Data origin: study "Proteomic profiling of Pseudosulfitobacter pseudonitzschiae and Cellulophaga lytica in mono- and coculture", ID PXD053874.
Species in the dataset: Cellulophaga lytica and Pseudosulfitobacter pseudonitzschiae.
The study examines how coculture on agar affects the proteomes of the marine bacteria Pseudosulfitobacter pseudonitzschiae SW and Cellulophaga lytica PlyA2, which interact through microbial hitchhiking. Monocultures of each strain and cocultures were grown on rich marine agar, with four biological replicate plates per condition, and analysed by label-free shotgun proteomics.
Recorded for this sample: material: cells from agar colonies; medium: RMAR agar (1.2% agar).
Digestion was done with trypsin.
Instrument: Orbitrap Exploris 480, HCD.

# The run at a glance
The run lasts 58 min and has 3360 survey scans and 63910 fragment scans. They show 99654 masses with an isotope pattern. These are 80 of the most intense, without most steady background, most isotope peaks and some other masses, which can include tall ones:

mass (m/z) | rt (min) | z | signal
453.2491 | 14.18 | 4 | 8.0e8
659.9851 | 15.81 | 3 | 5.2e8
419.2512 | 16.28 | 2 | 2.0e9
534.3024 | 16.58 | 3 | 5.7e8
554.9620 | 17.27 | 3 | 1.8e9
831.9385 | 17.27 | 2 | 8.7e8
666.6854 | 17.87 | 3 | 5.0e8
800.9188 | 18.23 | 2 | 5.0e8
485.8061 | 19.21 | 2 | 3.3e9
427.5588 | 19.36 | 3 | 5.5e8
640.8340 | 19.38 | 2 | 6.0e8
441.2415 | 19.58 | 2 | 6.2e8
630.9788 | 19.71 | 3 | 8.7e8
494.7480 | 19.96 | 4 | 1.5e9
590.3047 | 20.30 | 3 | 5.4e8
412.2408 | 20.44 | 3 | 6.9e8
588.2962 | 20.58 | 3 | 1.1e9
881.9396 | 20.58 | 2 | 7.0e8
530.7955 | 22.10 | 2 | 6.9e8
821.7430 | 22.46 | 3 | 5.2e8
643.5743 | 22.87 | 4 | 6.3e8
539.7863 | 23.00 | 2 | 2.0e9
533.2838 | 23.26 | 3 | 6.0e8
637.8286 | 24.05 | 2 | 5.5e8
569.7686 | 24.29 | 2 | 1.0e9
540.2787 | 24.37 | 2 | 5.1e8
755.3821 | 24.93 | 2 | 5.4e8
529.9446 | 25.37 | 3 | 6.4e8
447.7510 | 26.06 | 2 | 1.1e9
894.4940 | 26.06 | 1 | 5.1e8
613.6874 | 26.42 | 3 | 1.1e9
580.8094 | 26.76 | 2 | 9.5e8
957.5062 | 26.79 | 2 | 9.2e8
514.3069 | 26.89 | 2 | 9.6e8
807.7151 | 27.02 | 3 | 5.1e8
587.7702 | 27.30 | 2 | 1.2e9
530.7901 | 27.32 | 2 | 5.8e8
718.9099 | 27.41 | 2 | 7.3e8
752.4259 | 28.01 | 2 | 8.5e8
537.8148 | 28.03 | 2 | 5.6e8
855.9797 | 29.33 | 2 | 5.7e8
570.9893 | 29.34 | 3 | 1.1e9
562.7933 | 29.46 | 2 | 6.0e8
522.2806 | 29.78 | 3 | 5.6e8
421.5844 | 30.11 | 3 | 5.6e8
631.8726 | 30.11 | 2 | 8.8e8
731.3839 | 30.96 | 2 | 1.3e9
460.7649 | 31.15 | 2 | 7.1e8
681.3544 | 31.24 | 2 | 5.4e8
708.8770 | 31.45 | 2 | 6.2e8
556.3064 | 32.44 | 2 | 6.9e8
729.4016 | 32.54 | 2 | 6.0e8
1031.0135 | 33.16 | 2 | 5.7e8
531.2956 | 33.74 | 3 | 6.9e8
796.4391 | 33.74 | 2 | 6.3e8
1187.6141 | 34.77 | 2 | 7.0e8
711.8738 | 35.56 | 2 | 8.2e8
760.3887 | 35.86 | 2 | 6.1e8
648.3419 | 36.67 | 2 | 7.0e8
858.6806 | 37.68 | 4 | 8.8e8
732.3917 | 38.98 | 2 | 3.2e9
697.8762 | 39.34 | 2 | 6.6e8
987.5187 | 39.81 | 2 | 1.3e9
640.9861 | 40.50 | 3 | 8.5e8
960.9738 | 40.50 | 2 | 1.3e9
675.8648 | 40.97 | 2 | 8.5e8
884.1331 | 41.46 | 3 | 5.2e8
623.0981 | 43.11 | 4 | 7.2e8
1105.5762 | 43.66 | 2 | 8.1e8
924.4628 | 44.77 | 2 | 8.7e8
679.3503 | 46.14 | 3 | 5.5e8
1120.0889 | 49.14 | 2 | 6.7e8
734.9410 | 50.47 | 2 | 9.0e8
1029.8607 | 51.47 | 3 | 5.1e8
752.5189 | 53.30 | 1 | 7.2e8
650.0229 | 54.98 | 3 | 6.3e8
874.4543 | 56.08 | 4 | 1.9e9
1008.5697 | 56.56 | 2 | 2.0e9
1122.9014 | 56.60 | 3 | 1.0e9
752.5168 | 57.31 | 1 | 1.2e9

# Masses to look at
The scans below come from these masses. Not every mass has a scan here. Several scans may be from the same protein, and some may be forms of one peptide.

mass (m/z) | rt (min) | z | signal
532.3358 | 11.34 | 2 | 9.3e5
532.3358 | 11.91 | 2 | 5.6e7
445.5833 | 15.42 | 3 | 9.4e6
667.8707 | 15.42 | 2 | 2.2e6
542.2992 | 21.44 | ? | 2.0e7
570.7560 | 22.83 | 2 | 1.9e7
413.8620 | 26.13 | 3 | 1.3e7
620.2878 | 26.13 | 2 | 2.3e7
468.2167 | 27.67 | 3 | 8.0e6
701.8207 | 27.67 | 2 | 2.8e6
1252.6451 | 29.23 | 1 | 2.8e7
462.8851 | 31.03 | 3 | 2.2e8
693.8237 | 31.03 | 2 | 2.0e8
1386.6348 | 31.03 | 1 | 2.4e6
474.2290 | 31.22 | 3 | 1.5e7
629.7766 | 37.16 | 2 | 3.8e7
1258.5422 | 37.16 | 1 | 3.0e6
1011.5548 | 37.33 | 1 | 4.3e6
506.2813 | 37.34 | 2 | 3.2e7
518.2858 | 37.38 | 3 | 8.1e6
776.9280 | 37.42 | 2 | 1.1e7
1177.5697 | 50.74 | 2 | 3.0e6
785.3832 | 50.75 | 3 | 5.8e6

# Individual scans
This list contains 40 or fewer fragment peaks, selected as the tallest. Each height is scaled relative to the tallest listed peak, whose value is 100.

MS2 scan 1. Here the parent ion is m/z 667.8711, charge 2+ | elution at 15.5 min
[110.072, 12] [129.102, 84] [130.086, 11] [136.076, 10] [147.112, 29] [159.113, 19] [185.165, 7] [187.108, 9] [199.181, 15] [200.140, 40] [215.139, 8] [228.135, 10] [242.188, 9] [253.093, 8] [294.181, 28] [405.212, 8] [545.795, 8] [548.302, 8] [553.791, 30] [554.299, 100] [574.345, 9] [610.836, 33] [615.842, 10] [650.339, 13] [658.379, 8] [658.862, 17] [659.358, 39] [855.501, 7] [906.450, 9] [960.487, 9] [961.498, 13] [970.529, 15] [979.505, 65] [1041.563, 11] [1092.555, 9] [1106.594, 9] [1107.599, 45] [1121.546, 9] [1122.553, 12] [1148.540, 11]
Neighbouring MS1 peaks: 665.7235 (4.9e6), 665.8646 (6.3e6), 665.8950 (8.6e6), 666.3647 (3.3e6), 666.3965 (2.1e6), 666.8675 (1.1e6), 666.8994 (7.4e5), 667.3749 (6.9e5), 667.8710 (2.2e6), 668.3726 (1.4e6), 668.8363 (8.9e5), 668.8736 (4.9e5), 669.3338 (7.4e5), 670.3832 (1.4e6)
Best match: NLKGEKLEEFK (confidence 99%)
Protein: Regulatory protein TetR (Celly_0088, F0RFW3)
Identified fragments: 554.30 (y9++), 129.10 (y1-H2O), 979.51 (y8), 1107.60 (y9), 200.14 (a2), 659.36 (precursor-NH3++), 610.84 (y10++), 147.11 (y1), 294.18 (y2), 658.86 (precursor-H2O++), 961.50 (y8-H2O), 130.09 (y1-NH3), 1041.56 (b9), 228.14 (b2), 242.19 (internal LK), 545.80 (y9-NH3++), 405.21 (y3-H2O)

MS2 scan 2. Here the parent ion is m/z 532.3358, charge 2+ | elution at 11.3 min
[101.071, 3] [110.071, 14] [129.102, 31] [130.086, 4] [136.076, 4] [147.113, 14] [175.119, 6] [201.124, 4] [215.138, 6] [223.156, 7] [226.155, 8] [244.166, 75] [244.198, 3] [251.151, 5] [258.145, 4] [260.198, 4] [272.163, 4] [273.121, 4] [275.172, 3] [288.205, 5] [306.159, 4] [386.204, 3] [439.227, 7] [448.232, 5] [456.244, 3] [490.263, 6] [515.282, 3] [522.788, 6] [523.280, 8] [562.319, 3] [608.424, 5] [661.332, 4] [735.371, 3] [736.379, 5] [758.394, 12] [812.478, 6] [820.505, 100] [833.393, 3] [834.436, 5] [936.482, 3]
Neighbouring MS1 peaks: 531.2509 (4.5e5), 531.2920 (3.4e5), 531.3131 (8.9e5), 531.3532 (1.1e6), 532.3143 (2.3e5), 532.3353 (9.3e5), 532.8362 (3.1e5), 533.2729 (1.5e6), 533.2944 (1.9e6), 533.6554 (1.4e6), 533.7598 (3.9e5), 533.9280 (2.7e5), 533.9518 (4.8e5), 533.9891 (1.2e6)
Best match: KRPLLPDPK (confidence 90%)
Protein: Small ribosomal subunit protein uS7 (rpsG, F0REY9)
Identified fragments: 820.51 (b7), 244.17 (y2), 129.10 (y1-H2O), 147.11 (y1), 226.16 (y2-H2O), 608.42 (b5), 130.09 (y1-NH3), 456.24 (y4)

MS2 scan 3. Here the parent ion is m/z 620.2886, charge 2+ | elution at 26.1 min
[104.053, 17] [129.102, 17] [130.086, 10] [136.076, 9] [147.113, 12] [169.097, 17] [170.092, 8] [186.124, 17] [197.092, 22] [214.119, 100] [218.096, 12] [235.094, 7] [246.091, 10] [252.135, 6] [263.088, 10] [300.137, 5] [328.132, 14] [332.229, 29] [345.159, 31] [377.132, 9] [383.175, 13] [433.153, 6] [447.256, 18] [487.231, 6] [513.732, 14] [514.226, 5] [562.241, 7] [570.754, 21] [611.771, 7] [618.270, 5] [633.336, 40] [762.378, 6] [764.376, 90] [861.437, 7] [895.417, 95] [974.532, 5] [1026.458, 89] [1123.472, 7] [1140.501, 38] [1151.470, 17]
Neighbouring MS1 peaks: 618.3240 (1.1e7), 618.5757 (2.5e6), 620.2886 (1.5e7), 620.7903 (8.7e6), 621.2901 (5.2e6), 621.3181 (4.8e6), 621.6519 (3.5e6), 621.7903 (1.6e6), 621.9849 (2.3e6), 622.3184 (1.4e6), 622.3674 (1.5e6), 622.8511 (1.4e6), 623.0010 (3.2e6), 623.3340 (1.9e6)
Best match: VNMMMWDGKK (confidence 99%)
Protein: Small ribosomal subunit protein uS7 (rpsG, F0REY9)
Identified fragments: 214.12 (b2), 895.42 (y7), 764.38 (y6), 1026.46 (y8), 633.34 (y5), 1140.50 (y9), 345.16 (b3), 332.23 (y3), 197.09 (b2-NH3), 570.75 (y9++), 447.26 (y4), 186.12 (a2), 104.05 (immonium M), 129.10 (y1-H2O), 328.13 (b3-NH3), 513.73 (y8++), 218.10 (internal NM-CO), 147.11 (y1), 263.09 (internal MM), 130.09 (y1-NH3), 246.09 (internal NM), 377.13 (internal NMM), 1123.47 (y9-NH3), 235.09 (internal MM-CO), 611.77 (precursor-NH3++), 562.24 (y9-NH3++), 487.23 (internal WDGK), 433.15 (internal MWD)

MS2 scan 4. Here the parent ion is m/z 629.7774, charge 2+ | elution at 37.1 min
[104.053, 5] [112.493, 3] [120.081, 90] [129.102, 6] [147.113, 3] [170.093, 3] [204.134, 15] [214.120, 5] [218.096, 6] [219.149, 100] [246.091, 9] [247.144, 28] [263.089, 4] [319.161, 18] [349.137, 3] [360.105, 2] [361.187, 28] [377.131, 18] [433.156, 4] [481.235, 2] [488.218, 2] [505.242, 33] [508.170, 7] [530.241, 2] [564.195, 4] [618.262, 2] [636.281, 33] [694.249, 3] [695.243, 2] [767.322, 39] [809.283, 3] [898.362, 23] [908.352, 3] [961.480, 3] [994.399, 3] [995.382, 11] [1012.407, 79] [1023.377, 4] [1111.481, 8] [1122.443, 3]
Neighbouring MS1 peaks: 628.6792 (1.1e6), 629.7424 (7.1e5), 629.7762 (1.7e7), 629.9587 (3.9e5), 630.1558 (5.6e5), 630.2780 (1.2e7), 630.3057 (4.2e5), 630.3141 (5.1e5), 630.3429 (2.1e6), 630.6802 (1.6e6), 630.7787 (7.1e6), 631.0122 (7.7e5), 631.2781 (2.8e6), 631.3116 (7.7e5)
Best match: FVNMMMWDGK (confidence 99%)
Protein: Small ribosomal subunit protein uS7 (rpsG, F0REY9)
Identified fragments: 219.15 (a2), 120.08 (immonium F), 1012.41 (y8), 767.32 (y6), 505.24 (y4), 636.28 (y5), 247.14 (b2), 361.19 (b3), 898.36 (y7), 319.16 (y3), 377.13 (internal NMM), 204.13 (y2), 995.38 (y8-NH3), 246.09 (internal NM), 1111.48 (y9), 508.17 (internal NMMM), 129.10 (y1-H2O), 218.10 (internal NM-CO), 214.12 (internal VN), 104.05 (immonium M), 564.20 (internal MMWD), 263.09 (internal MM), 433.16 (internal MWD), 147.11 (y1), 994.40 (y8-H2O), 488.22 (y4-NH3)

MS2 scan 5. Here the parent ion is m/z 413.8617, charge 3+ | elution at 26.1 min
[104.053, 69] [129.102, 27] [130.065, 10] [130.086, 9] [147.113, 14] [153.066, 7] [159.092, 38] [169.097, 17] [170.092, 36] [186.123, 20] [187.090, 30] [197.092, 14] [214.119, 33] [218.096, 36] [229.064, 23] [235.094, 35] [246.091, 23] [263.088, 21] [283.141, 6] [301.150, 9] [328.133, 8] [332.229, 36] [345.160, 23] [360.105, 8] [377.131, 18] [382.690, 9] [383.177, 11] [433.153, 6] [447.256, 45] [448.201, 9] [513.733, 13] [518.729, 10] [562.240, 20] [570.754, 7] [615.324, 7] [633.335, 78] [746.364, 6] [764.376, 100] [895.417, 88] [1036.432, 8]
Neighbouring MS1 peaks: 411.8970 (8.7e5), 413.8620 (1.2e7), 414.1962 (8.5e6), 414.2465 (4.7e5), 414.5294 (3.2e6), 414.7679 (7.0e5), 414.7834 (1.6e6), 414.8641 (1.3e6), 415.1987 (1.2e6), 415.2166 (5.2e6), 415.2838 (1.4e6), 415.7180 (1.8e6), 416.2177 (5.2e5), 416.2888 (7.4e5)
The same neutral mass as scan 3, at another charge and at about the same time. Recurring here: scan 3's y1, y3, y4, y5, y6, y7, y8++ and y9++.
Best match: VNMMMWDGKK (confidence 99%)
Protein: Small ribosomal subunit protein uS7 (rpsG, F0REY9)
Identified fragments: 764.38 (y6), 895.42 (y7), 633.34 (y5), 104.05 (immonium M), 447.26 (y4), 159.09 (immonium W), 332.23 (y3), 218.10 (internal NM-CO), 235.09 (internal MM-CO), 214.12 (b2), 129.10 (y1-H2O), 246.09 (internal NM), 345.16 (b3), 263.09 (internal MM), 562.24 (y9-NH3++), 186.12 (a2), 377.13 (internal NMM), 147.11 (y1), 197.09 (b2-NH3), 513.73 (y8++), 382.69 (y6++), 301.15 (internal DGK), 130.09 (y1-NH3), 328.13 (b3-NH3), 570.75 (y9++), 615.32 (y5-H2O), 433.15 (internal MWD), 746.36 (y6-H2O)

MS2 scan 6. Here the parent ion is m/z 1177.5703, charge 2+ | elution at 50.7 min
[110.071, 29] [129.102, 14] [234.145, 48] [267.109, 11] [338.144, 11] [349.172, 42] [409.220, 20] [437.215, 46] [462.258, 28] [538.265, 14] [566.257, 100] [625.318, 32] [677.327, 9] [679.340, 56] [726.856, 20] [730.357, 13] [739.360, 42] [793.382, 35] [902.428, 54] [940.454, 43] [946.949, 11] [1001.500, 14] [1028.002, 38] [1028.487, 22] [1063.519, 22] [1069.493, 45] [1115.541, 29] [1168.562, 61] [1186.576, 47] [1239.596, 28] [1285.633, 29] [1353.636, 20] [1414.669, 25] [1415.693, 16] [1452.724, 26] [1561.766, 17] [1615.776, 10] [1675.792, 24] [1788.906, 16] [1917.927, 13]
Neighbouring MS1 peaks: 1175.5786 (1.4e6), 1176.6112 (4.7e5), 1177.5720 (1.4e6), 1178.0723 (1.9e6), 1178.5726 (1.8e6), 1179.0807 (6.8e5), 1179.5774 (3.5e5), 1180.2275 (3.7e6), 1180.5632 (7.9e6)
Best match: DIAHELNFEVANVYNYIDSK (confidence 99%)
Protein: Regulatory protein TetR (Celly_0088, F0RFW3)
Identified fragments: 566.26 (b5), 1168.56 (b10), 679.34 (b6), 902.43 (y7), 234.15 (y2), 1186.58 (y10), 437.22 (b4), 1069.49 (b9), 940.45 (b8), 349.17 (y3), 739.36 (y6), 1028.00 (y17++), 793.38 (b7), 625.32 (y5), 1115.54 (y9), 1285.63 (y11), 110.07 (immonium H), 1239.60 (b11), 462.26 (y4), 1452.72 (b13), 1414.67 (y12), 1675.79 (y14), 1063.52 (y18++), 1353.64 (b12), 726.86 (b13++), 409.22 (a4), 1561.77 (y13), 1788.91 (y15), 1001.50 (y8), 129.10 (y1-H2O), 538.27 (a5), 1917.93 (y16), 946.95 (b16++), 267.11 (internal HE), 338.14 (internal AHE), 1615.78 (b14), 677.33 (b12++)

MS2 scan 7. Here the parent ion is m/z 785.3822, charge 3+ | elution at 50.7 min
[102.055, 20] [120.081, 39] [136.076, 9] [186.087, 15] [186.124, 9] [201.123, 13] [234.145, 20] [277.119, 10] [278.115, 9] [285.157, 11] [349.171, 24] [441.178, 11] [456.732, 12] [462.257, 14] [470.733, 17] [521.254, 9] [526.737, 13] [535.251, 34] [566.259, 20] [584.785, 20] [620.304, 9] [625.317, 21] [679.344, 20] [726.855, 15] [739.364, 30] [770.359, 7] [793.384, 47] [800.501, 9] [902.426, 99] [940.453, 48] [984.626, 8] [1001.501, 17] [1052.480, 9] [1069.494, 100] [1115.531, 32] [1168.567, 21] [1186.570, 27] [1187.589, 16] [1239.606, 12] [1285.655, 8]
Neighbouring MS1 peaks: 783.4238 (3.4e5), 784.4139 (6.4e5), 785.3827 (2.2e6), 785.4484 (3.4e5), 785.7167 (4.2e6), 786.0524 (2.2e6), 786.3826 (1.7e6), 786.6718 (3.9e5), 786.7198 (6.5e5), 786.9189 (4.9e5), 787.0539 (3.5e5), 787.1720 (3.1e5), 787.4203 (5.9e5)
The same neutral mass as scan 6, at another charge and at about the same time. The peaks in common include that scan's y4, y5, y6, y7, y8, y9, y10 and y11.
Best match: DIAHELNFEVANVYNYIDSK (confidence 99%)
Protein: Regulatory protein TetR (Celly_0088, F0RFW3)
Identified fragments: 1069.49 (b9), 902.43 (y7), 940.45 (b8), 793.38 (b7), 120.08 (immonium F), 535.25 (b9++), 1115.53 (y9), 739.36 (y6), 1186.57 (y10), 349.17 (y3), 1168.57 (b10), 625.32 (y5), 566.26 (b5), 584.79 (b10++), 679.34 (b6), 234.15 (y2), 102.06 (immonium E), 1001.50 (y8), 470.73 (b8++), 726.86 (b13++), 186.09 (internal AN), 462.26 (y4), 526.74 (b9-NH3++), 201.12 (a2), 1239.61 (b11), 441.18 (internal YNY), 285.16 (internal VAN), 277.12 (internal FE), 620.30 (b11++), 278.12 (internal YN), 136.08 (immonium Y), 1052.48 (b9-NH3), 1285.66 (y11)

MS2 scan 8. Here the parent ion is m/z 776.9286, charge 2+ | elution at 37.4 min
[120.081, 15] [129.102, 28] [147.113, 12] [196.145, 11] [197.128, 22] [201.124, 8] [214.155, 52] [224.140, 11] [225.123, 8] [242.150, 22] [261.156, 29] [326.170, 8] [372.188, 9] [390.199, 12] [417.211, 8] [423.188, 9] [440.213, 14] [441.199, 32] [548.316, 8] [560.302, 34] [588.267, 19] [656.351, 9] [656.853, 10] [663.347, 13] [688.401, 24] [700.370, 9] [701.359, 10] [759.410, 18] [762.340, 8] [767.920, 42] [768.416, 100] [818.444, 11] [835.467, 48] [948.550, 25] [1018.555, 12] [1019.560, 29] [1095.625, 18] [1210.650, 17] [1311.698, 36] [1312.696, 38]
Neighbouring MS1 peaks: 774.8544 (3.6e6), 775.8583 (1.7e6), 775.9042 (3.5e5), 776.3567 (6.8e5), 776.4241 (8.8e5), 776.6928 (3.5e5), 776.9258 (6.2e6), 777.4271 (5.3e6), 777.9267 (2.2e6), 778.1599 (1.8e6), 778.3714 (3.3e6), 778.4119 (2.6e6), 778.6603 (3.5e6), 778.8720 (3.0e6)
Best match: QLTDFIFKGIENK (confidence 90%)
Protein: Regulatory protein TetR (Celly_0088, F0RFW3)
Identified fragments: 768.42 (precursor-NH3++), 214.16 (a2), 835.47 (y7), 767.92 (precursor-H2O++), 1312.70 (y11 M+1), 1311.70 (y11), 560.30 (y5), 441.20 (b4-NH3), 261.16 (y2), 129.10 (y1-H2O), 948.55 (y8), 688.40 (y6), 242.15 (b2), 588.27 (b5-NH3), 1095.63 (y9), 1210.65 (y10), 120.08 (immonium F), 440.21 (b4-H2O), 147.11 (y1), 390.20 (y3), 224.14 (b2-H2O), 818.44 (y7-NH3), 656.85 (y11++ M+1), 701.36 (b6-NH3), 656.35 (y11++), 372.19 (y3-H2O), 700.37 (b6-H2O), 548.32 (y9++), 326.17 (b3-NH3), 225.12 (b2-NH3)

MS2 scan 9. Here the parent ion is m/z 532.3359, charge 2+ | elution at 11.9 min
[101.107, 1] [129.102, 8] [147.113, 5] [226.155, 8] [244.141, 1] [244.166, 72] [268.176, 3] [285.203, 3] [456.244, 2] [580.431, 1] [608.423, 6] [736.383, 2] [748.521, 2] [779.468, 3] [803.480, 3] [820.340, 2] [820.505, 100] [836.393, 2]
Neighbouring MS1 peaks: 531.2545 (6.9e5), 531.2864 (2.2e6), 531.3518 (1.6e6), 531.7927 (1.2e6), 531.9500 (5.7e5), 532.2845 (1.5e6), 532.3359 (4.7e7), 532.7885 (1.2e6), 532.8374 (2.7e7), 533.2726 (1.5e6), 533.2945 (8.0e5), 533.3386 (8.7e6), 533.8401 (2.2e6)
The same precursor as scan 2. Shared peaks include that scan's b5, b7, y1, y2 and y4.
Best match: KRPLLPDPK (confidence 99%)
Protein: Small ribosomal subunit protein uS7 (rpsG, F0REY9)
Identified fragments: 820.51 (b7), 244.17 (y2), 226.16 (y2-H2O), 129.10 (y1-H2O), 608.42 (b5), 147.11 (y1), 803.48 (b7-NH3), 779.47 (y7), 285.20 (b2), 268.18 (b2-NH3), 456.24 (y4), 580.43 (a5), 101.11 (a1)

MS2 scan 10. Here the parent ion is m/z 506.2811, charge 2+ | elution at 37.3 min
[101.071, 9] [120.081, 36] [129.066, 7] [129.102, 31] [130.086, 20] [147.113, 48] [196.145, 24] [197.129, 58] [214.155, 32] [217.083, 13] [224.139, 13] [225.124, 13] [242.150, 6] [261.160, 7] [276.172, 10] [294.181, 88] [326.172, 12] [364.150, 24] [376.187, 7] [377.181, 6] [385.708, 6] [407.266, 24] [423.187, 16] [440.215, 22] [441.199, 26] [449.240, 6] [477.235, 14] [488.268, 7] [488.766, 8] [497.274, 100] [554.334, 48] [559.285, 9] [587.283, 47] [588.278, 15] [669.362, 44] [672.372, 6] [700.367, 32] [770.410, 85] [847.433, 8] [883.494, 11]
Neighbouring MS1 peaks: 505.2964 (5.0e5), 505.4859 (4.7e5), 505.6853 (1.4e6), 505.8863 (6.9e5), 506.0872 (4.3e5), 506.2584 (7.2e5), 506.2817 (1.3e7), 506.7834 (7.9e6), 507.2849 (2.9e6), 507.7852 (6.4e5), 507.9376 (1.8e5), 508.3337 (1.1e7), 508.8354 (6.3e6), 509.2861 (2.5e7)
Compared with scan 8, the neutral mass is about 541.29 Da lighter. Recurring here: scan 8's b2 and y1. Moved by the same mass, divided by the ion's charge: that scan's y8 to 407.27 (y3 here), y9 to 554.33 (y4 here), y10 to 669.36 (y5 here), y11 to 770.41 (y6 here), y11++ to 385.71 (y6++ here).
Best match: QLTDFIFK (confidence 99%)
Protein: Regulatory protein TetR (Celly_0088, F0RFW3)
Identified fragments: 497.27 (precursor-H2O++), 294.18 (y2), 770.41 (y6), 147.11 (y1), 554.33 (y4), 587.28 (b5-H2O), 669.36 (y5), 120.08 (immonium F), 214.16 (a2), 700.37 (b6-H2O), 129.10 (y1-H2O), 441.20 (b4-NH3), 364.15 (internal TDF), 407.27 (y3), 440.22 (b4-H2O), 130.09 (y1-NH3), 477.24 (internal LTDF), 224.14 (b2-H2O), 217.08 (internal TD), 225.12 (b2-NH3), 326.17 (b3-NH3), 883.49 (y7), 276.17 (y2-H2O), 101.07 (a1), 847.43 (b7-H2O), 261.16 (internal FI), 376.19 (internal DFI), 242.15 (b2), 385.71 (y6++)

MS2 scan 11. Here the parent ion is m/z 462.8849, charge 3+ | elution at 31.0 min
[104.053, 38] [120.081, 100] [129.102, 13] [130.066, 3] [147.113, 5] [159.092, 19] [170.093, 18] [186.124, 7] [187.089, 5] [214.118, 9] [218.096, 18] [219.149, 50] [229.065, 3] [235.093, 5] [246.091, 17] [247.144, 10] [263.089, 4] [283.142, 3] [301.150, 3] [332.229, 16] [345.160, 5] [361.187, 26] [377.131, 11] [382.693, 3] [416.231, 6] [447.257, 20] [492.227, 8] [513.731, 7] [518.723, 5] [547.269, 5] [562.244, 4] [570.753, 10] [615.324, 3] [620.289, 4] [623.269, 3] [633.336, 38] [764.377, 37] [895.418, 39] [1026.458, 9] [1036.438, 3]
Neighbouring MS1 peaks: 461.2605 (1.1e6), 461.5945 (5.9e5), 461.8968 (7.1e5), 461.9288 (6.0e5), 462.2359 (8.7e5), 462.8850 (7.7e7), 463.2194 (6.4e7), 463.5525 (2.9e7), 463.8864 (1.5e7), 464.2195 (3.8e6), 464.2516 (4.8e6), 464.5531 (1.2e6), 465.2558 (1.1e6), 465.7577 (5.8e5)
Compared with scan 4, this peptide measures about 128.09 Da heavier. Shared peaks include that scan's b2, b3 and y1. Moved by the same mass: scan 4's y2 to 332.23 (y3 here), y3 to 447.26 (y4 here), y4 to 633.34 (y5 here), y5 to 764.38 (y6 here), y6 to 895.42 (y7 here).
Best match: FVNMMMWDGKK (confidence 99%)
Protein: Small ribosomal subunit protein uS7 (rpsG, F0REY9)
Identified fragments: 120.08 (immonium F), 219.15 (a2), 895.42 (y7), 633.34 (y5), 104.05 (immonium M), 764.38 (y6), 361.19 (b3), 447.26 (y4), 159.09 (immonium W), 218.10 (internal NM-CO), 246.09 (internal NM), 332.23 (y3), 129.10 (y1-H2O), 377.13 (internal NMM), 247.14 (b2), 570.75 (y9++), 1026.46 (y8), 214.12 (internal VN), 492.23 (b4), 186.12 (internal GK), 513.73 (y8++), 147.11 (y1), 345.16 (internal VNM), 235.09 (internal MM-CO), 562.24 (y9-NH3++), 263.09 (internal MM), 620.29 (y10++), 615.32 (y5-H2O), 301.15 (internal DGK), 623.27 (b5), 382.69 (y6++)

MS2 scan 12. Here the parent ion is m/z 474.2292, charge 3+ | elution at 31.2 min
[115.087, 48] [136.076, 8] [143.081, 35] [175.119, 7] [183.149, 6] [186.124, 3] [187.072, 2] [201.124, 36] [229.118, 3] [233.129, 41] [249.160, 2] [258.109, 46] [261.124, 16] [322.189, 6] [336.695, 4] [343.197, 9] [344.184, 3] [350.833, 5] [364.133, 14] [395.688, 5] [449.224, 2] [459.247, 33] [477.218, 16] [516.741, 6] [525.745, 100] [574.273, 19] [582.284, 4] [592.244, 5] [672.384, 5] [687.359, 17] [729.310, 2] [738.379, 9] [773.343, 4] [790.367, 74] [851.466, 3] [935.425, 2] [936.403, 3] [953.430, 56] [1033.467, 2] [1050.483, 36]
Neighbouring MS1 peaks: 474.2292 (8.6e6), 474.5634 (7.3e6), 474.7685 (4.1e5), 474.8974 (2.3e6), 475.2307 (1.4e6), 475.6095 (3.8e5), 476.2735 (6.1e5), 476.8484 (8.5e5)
Best match: no reliable match

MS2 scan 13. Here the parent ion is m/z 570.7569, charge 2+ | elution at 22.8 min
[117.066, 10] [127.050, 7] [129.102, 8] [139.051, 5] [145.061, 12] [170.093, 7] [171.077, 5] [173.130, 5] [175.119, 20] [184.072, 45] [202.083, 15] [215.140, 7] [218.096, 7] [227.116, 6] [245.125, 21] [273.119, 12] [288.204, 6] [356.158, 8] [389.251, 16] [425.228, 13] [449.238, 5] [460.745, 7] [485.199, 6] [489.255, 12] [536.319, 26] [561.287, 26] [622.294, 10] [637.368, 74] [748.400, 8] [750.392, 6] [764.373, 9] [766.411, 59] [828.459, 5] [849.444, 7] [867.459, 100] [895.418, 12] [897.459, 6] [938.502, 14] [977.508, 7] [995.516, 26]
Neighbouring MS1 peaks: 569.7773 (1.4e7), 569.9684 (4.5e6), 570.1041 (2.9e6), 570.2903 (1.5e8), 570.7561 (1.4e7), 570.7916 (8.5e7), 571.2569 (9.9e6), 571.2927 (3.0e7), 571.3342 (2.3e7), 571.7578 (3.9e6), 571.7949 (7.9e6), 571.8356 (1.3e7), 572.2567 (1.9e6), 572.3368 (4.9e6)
Best match: NMMMWDGKK (confidence 60%); or something unlisted (confidence 40%)
Protein: Small ribosomal subunit protein uS7 (rpsG, F0REY9), if the peptide is right
Identified fragments: 895.42 (y7), 764.37 (y6), 129.10 (y1-H2O), 218.10 (a2)

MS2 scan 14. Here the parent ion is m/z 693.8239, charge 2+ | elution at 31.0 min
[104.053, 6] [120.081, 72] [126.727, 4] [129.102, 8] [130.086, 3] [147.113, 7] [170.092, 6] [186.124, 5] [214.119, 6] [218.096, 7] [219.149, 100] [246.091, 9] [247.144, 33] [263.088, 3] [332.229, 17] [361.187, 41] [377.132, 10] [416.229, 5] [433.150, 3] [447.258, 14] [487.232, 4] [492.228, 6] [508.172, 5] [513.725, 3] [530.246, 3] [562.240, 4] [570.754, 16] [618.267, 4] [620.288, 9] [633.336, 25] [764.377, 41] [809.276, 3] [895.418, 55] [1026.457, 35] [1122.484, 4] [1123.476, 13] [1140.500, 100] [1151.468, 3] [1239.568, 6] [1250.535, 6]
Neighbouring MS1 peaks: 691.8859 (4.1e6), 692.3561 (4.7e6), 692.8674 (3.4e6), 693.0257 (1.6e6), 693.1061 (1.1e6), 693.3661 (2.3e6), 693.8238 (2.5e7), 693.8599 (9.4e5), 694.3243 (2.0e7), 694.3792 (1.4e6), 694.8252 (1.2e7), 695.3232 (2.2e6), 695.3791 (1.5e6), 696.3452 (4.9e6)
The same neutral mass as scan 11, in a different charge state and at about the same time. The peaks in common include that scan's y3, y4, y5, y6, y7, y8, y9++ and y10++.
Best match: FVNMMMWDGKK (confidence 99%)
Protein: Small ribosomal subunit protein uS7 (rpsG, F0REY9)
Identified fragments: 1140.50 (y9), 219.15 (a2), 120.08 (immonium F), 895.42 (y7), 764.38 (y6), 361.19 (b3), 1026.46 (y8), 247.14 (b2), 633.34 (y5), 332.23 (y3), 570.75 (y9++), 447.26 (y4), 1123.48 (y9-NH3), 377.13 (internal NMM), 246.09 (internal NM), 620.29 (y10++), 129.10 (y1-H2O), 218.10 (internal NM-CO), 147.11 (y1), 1239.57 (y10), 214.12 (internal VN), 104.05 (immonium M), 492.23 (b4), 186.12 (internal GK), 508.17 (internal NMMM), 1122.48 (y9-H2O), 562.24 (y9-NH3++), 487.23 (internal WDGK), 130.09 (y1-NH3), 263.09 (internal MM)

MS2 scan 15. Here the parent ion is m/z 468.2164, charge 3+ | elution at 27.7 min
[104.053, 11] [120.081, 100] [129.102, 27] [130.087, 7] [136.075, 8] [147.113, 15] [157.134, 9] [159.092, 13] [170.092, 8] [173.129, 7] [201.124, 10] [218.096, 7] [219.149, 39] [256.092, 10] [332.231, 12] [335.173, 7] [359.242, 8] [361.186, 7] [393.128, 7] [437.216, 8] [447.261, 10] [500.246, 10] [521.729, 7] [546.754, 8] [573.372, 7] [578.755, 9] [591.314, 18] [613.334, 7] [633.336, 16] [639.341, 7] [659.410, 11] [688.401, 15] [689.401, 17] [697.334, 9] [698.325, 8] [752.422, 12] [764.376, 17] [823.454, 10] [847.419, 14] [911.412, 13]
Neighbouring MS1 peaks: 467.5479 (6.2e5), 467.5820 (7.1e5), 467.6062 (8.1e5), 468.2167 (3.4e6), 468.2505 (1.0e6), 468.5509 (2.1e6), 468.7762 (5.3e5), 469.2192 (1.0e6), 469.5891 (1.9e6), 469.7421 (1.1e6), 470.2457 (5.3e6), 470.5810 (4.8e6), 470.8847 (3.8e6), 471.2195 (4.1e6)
Compared with scan 14, this peptide measures about 15.99 Da heavier. The peaks in common include that scan's b3, y1, y3, y4, y5 and y6. Shifted by that mass, divided by the ion's charge: that scan's y7 to 911.41, y9++ to 578.76.
Best match: FVNMM(+15.99)MWDGKK (confidence 95%)
Protein: Small ribosomal subunit protein uS7 (rpsG, F0REY9)
Identified fragments: 120.08 (immonium F), 219.15 (a2), 129.10 (y1-H2O), 764.38 (y6), 633.34 (y5), 147.11 (y1), 847.42 (y7-CH4SO), 159.09 (immonium W), 911.41 (y7), 332.23 (y3), 104.05 (immonium M), 447.26 (y4), 578.76 (y9++), 546.75 (y9-CH4SO++), 521.73 (y8++), 130.09 (y1-NH3), 361.19 (b3), 393.13 (internal NMM(+15.99))

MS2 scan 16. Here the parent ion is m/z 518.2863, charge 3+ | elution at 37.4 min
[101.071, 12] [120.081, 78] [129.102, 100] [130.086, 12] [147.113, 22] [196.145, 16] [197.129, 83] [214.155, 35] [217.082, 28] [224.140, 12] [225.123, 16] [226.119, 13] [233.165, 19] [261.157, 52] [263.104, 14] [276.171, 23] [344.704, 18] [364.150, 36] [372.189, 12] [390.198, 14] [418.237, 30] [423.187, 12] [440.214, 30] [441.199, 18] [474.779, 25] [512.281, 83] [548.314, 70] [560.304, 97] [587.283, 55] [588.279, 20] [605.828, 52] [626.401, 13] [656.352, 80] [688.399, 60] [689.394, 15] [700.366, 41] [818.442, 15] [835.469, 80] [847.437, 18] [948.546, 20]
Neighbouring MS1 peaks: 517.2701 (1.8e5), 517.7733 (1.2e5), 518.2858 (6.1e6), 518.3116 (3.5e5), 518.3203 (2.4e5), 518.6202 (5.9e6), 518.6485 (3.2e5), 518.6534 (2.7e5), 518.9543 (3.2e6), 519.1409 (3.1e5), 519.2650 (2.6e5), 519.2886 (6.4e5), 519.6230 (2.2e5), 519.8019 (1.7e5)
Same neutral mass as scan 8, at another charge and at about the same time. Shared peaks include scan 8's y2, y3, y5, y6, y7, y8, y9++ and y11++.
Best match: QLTDFIFKGIENK (confidence 99%)
Protein: Regulatory protein TetR (Celly_0088, F0RFW3)
Identified fragments: 129.10 (y1-H2O), 560.30 (y5), 512.28 (precursor-H2O+++), 656.35 (y11++), 835.47 (y7), 120.08 (immonium F), 548.31 (y9++), 688.40 (y6), 587.28 (b5-H2O), 261.16 (y2), 605.83 (y10++), 700.37 (b6-H2O), 364.15 (internal TDF), 214.16 (a2), 418.24 (y7++), 440.21 (b4-H2O), 217.08 (internal TD), 474.78 (y8++), 276.17 (internal FK), 147.11 (y1), 948.55 (y8), 344.70 (y6++), 441.20 (b4-NH3), 847.44 (b7-H2O), 225.12 (b2-NH3), 818.44 (y7-NH3), 263.10 (internal DF), 390.20 (y3), 224.14 (b2-H2O), 130.09 (y1-NH3), 101.07 (a1), 372.19 (y3-H2O)

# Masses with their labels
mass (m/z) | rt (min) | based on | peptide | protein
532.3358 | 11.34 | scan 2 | KRPLLPDPK | rpsG
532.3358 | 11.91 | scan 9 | KRPLLPDPK | rpsG
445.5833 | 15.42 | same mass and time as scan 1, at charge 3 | NLKGEKLEEFK | Regulatory protein TetR (F0RFW3)
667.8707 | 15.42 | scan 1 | NLKGEKLEEFK | Regulatory protein TetR (F0RFW3)
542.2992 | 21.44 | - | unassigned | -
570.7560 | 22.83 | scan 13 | NMMMWDGKK (uncertain) | rpsG, if the peptide is right
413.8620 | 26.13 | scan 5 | VNMMMWDGKK | rpsG
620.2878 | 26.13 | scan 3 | VNMMMWDGKK | rpsG
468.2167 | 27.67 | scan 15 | FVNMM(+15.99)MWDGKK | rpsG
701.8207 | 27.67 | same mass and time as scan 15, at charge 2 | FVNMM(+15.99)MWDGKK | rpsG
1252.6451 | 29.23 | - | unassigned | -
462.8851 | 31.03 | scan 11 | FVNMMMWDGKK | rpsG
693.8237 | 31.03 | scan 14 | FVNMMMWDGKK | rpsG
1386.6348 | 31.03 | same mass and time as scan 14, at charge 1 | FVNMMMWDGKK | rpsG
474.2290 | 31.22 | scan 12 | unassigned | -
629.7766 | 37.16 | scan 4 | FVNMMMWDGK | rpsG
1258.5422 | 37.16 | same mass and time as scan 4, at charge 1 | FVNMMMWDGK | rpsG
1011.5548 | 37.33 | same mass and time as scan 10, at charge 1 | QLTDFIFK | Regulatory protein TetR (F0RFW3)
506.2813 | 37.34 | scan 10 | QLTDFIFK | Regulatory protein TetR (F0RFW3)
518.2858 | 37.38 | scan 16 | QLTDFIFKGIENK | Regulatory protein TetR (F0RFW3)
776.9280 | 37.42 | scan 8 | QLTDFIFKGIENK | Regulatory protein TetR (F0RFW3)
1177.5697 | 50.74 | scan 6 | DIAHELNFEVANVYNYIDSK | Regulatory protein TetR (F0RFW3)
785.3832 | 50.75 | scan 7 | DIAHELNFEVANVYNYIDSK | Regulatory protein TetR (F0RFW3)

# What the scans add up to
- Scans 1, 6, 7, 8, 10 and 16: 4 peptides of Regulatory protein TetR (Celly_0088, F0RFW3). These scans cover residues 30-49, 109-119 and 180-192 of its 192 residues.
- Scans 2, 3, 4, 5, 9, 11, 14 and 15: 4 peptides of Small ribosomal subunit protein uS7 (rpsG, F0REY9). These scans cover residues 8-16 and 25-35 of its 158 residues. Scan 13 may belong here too.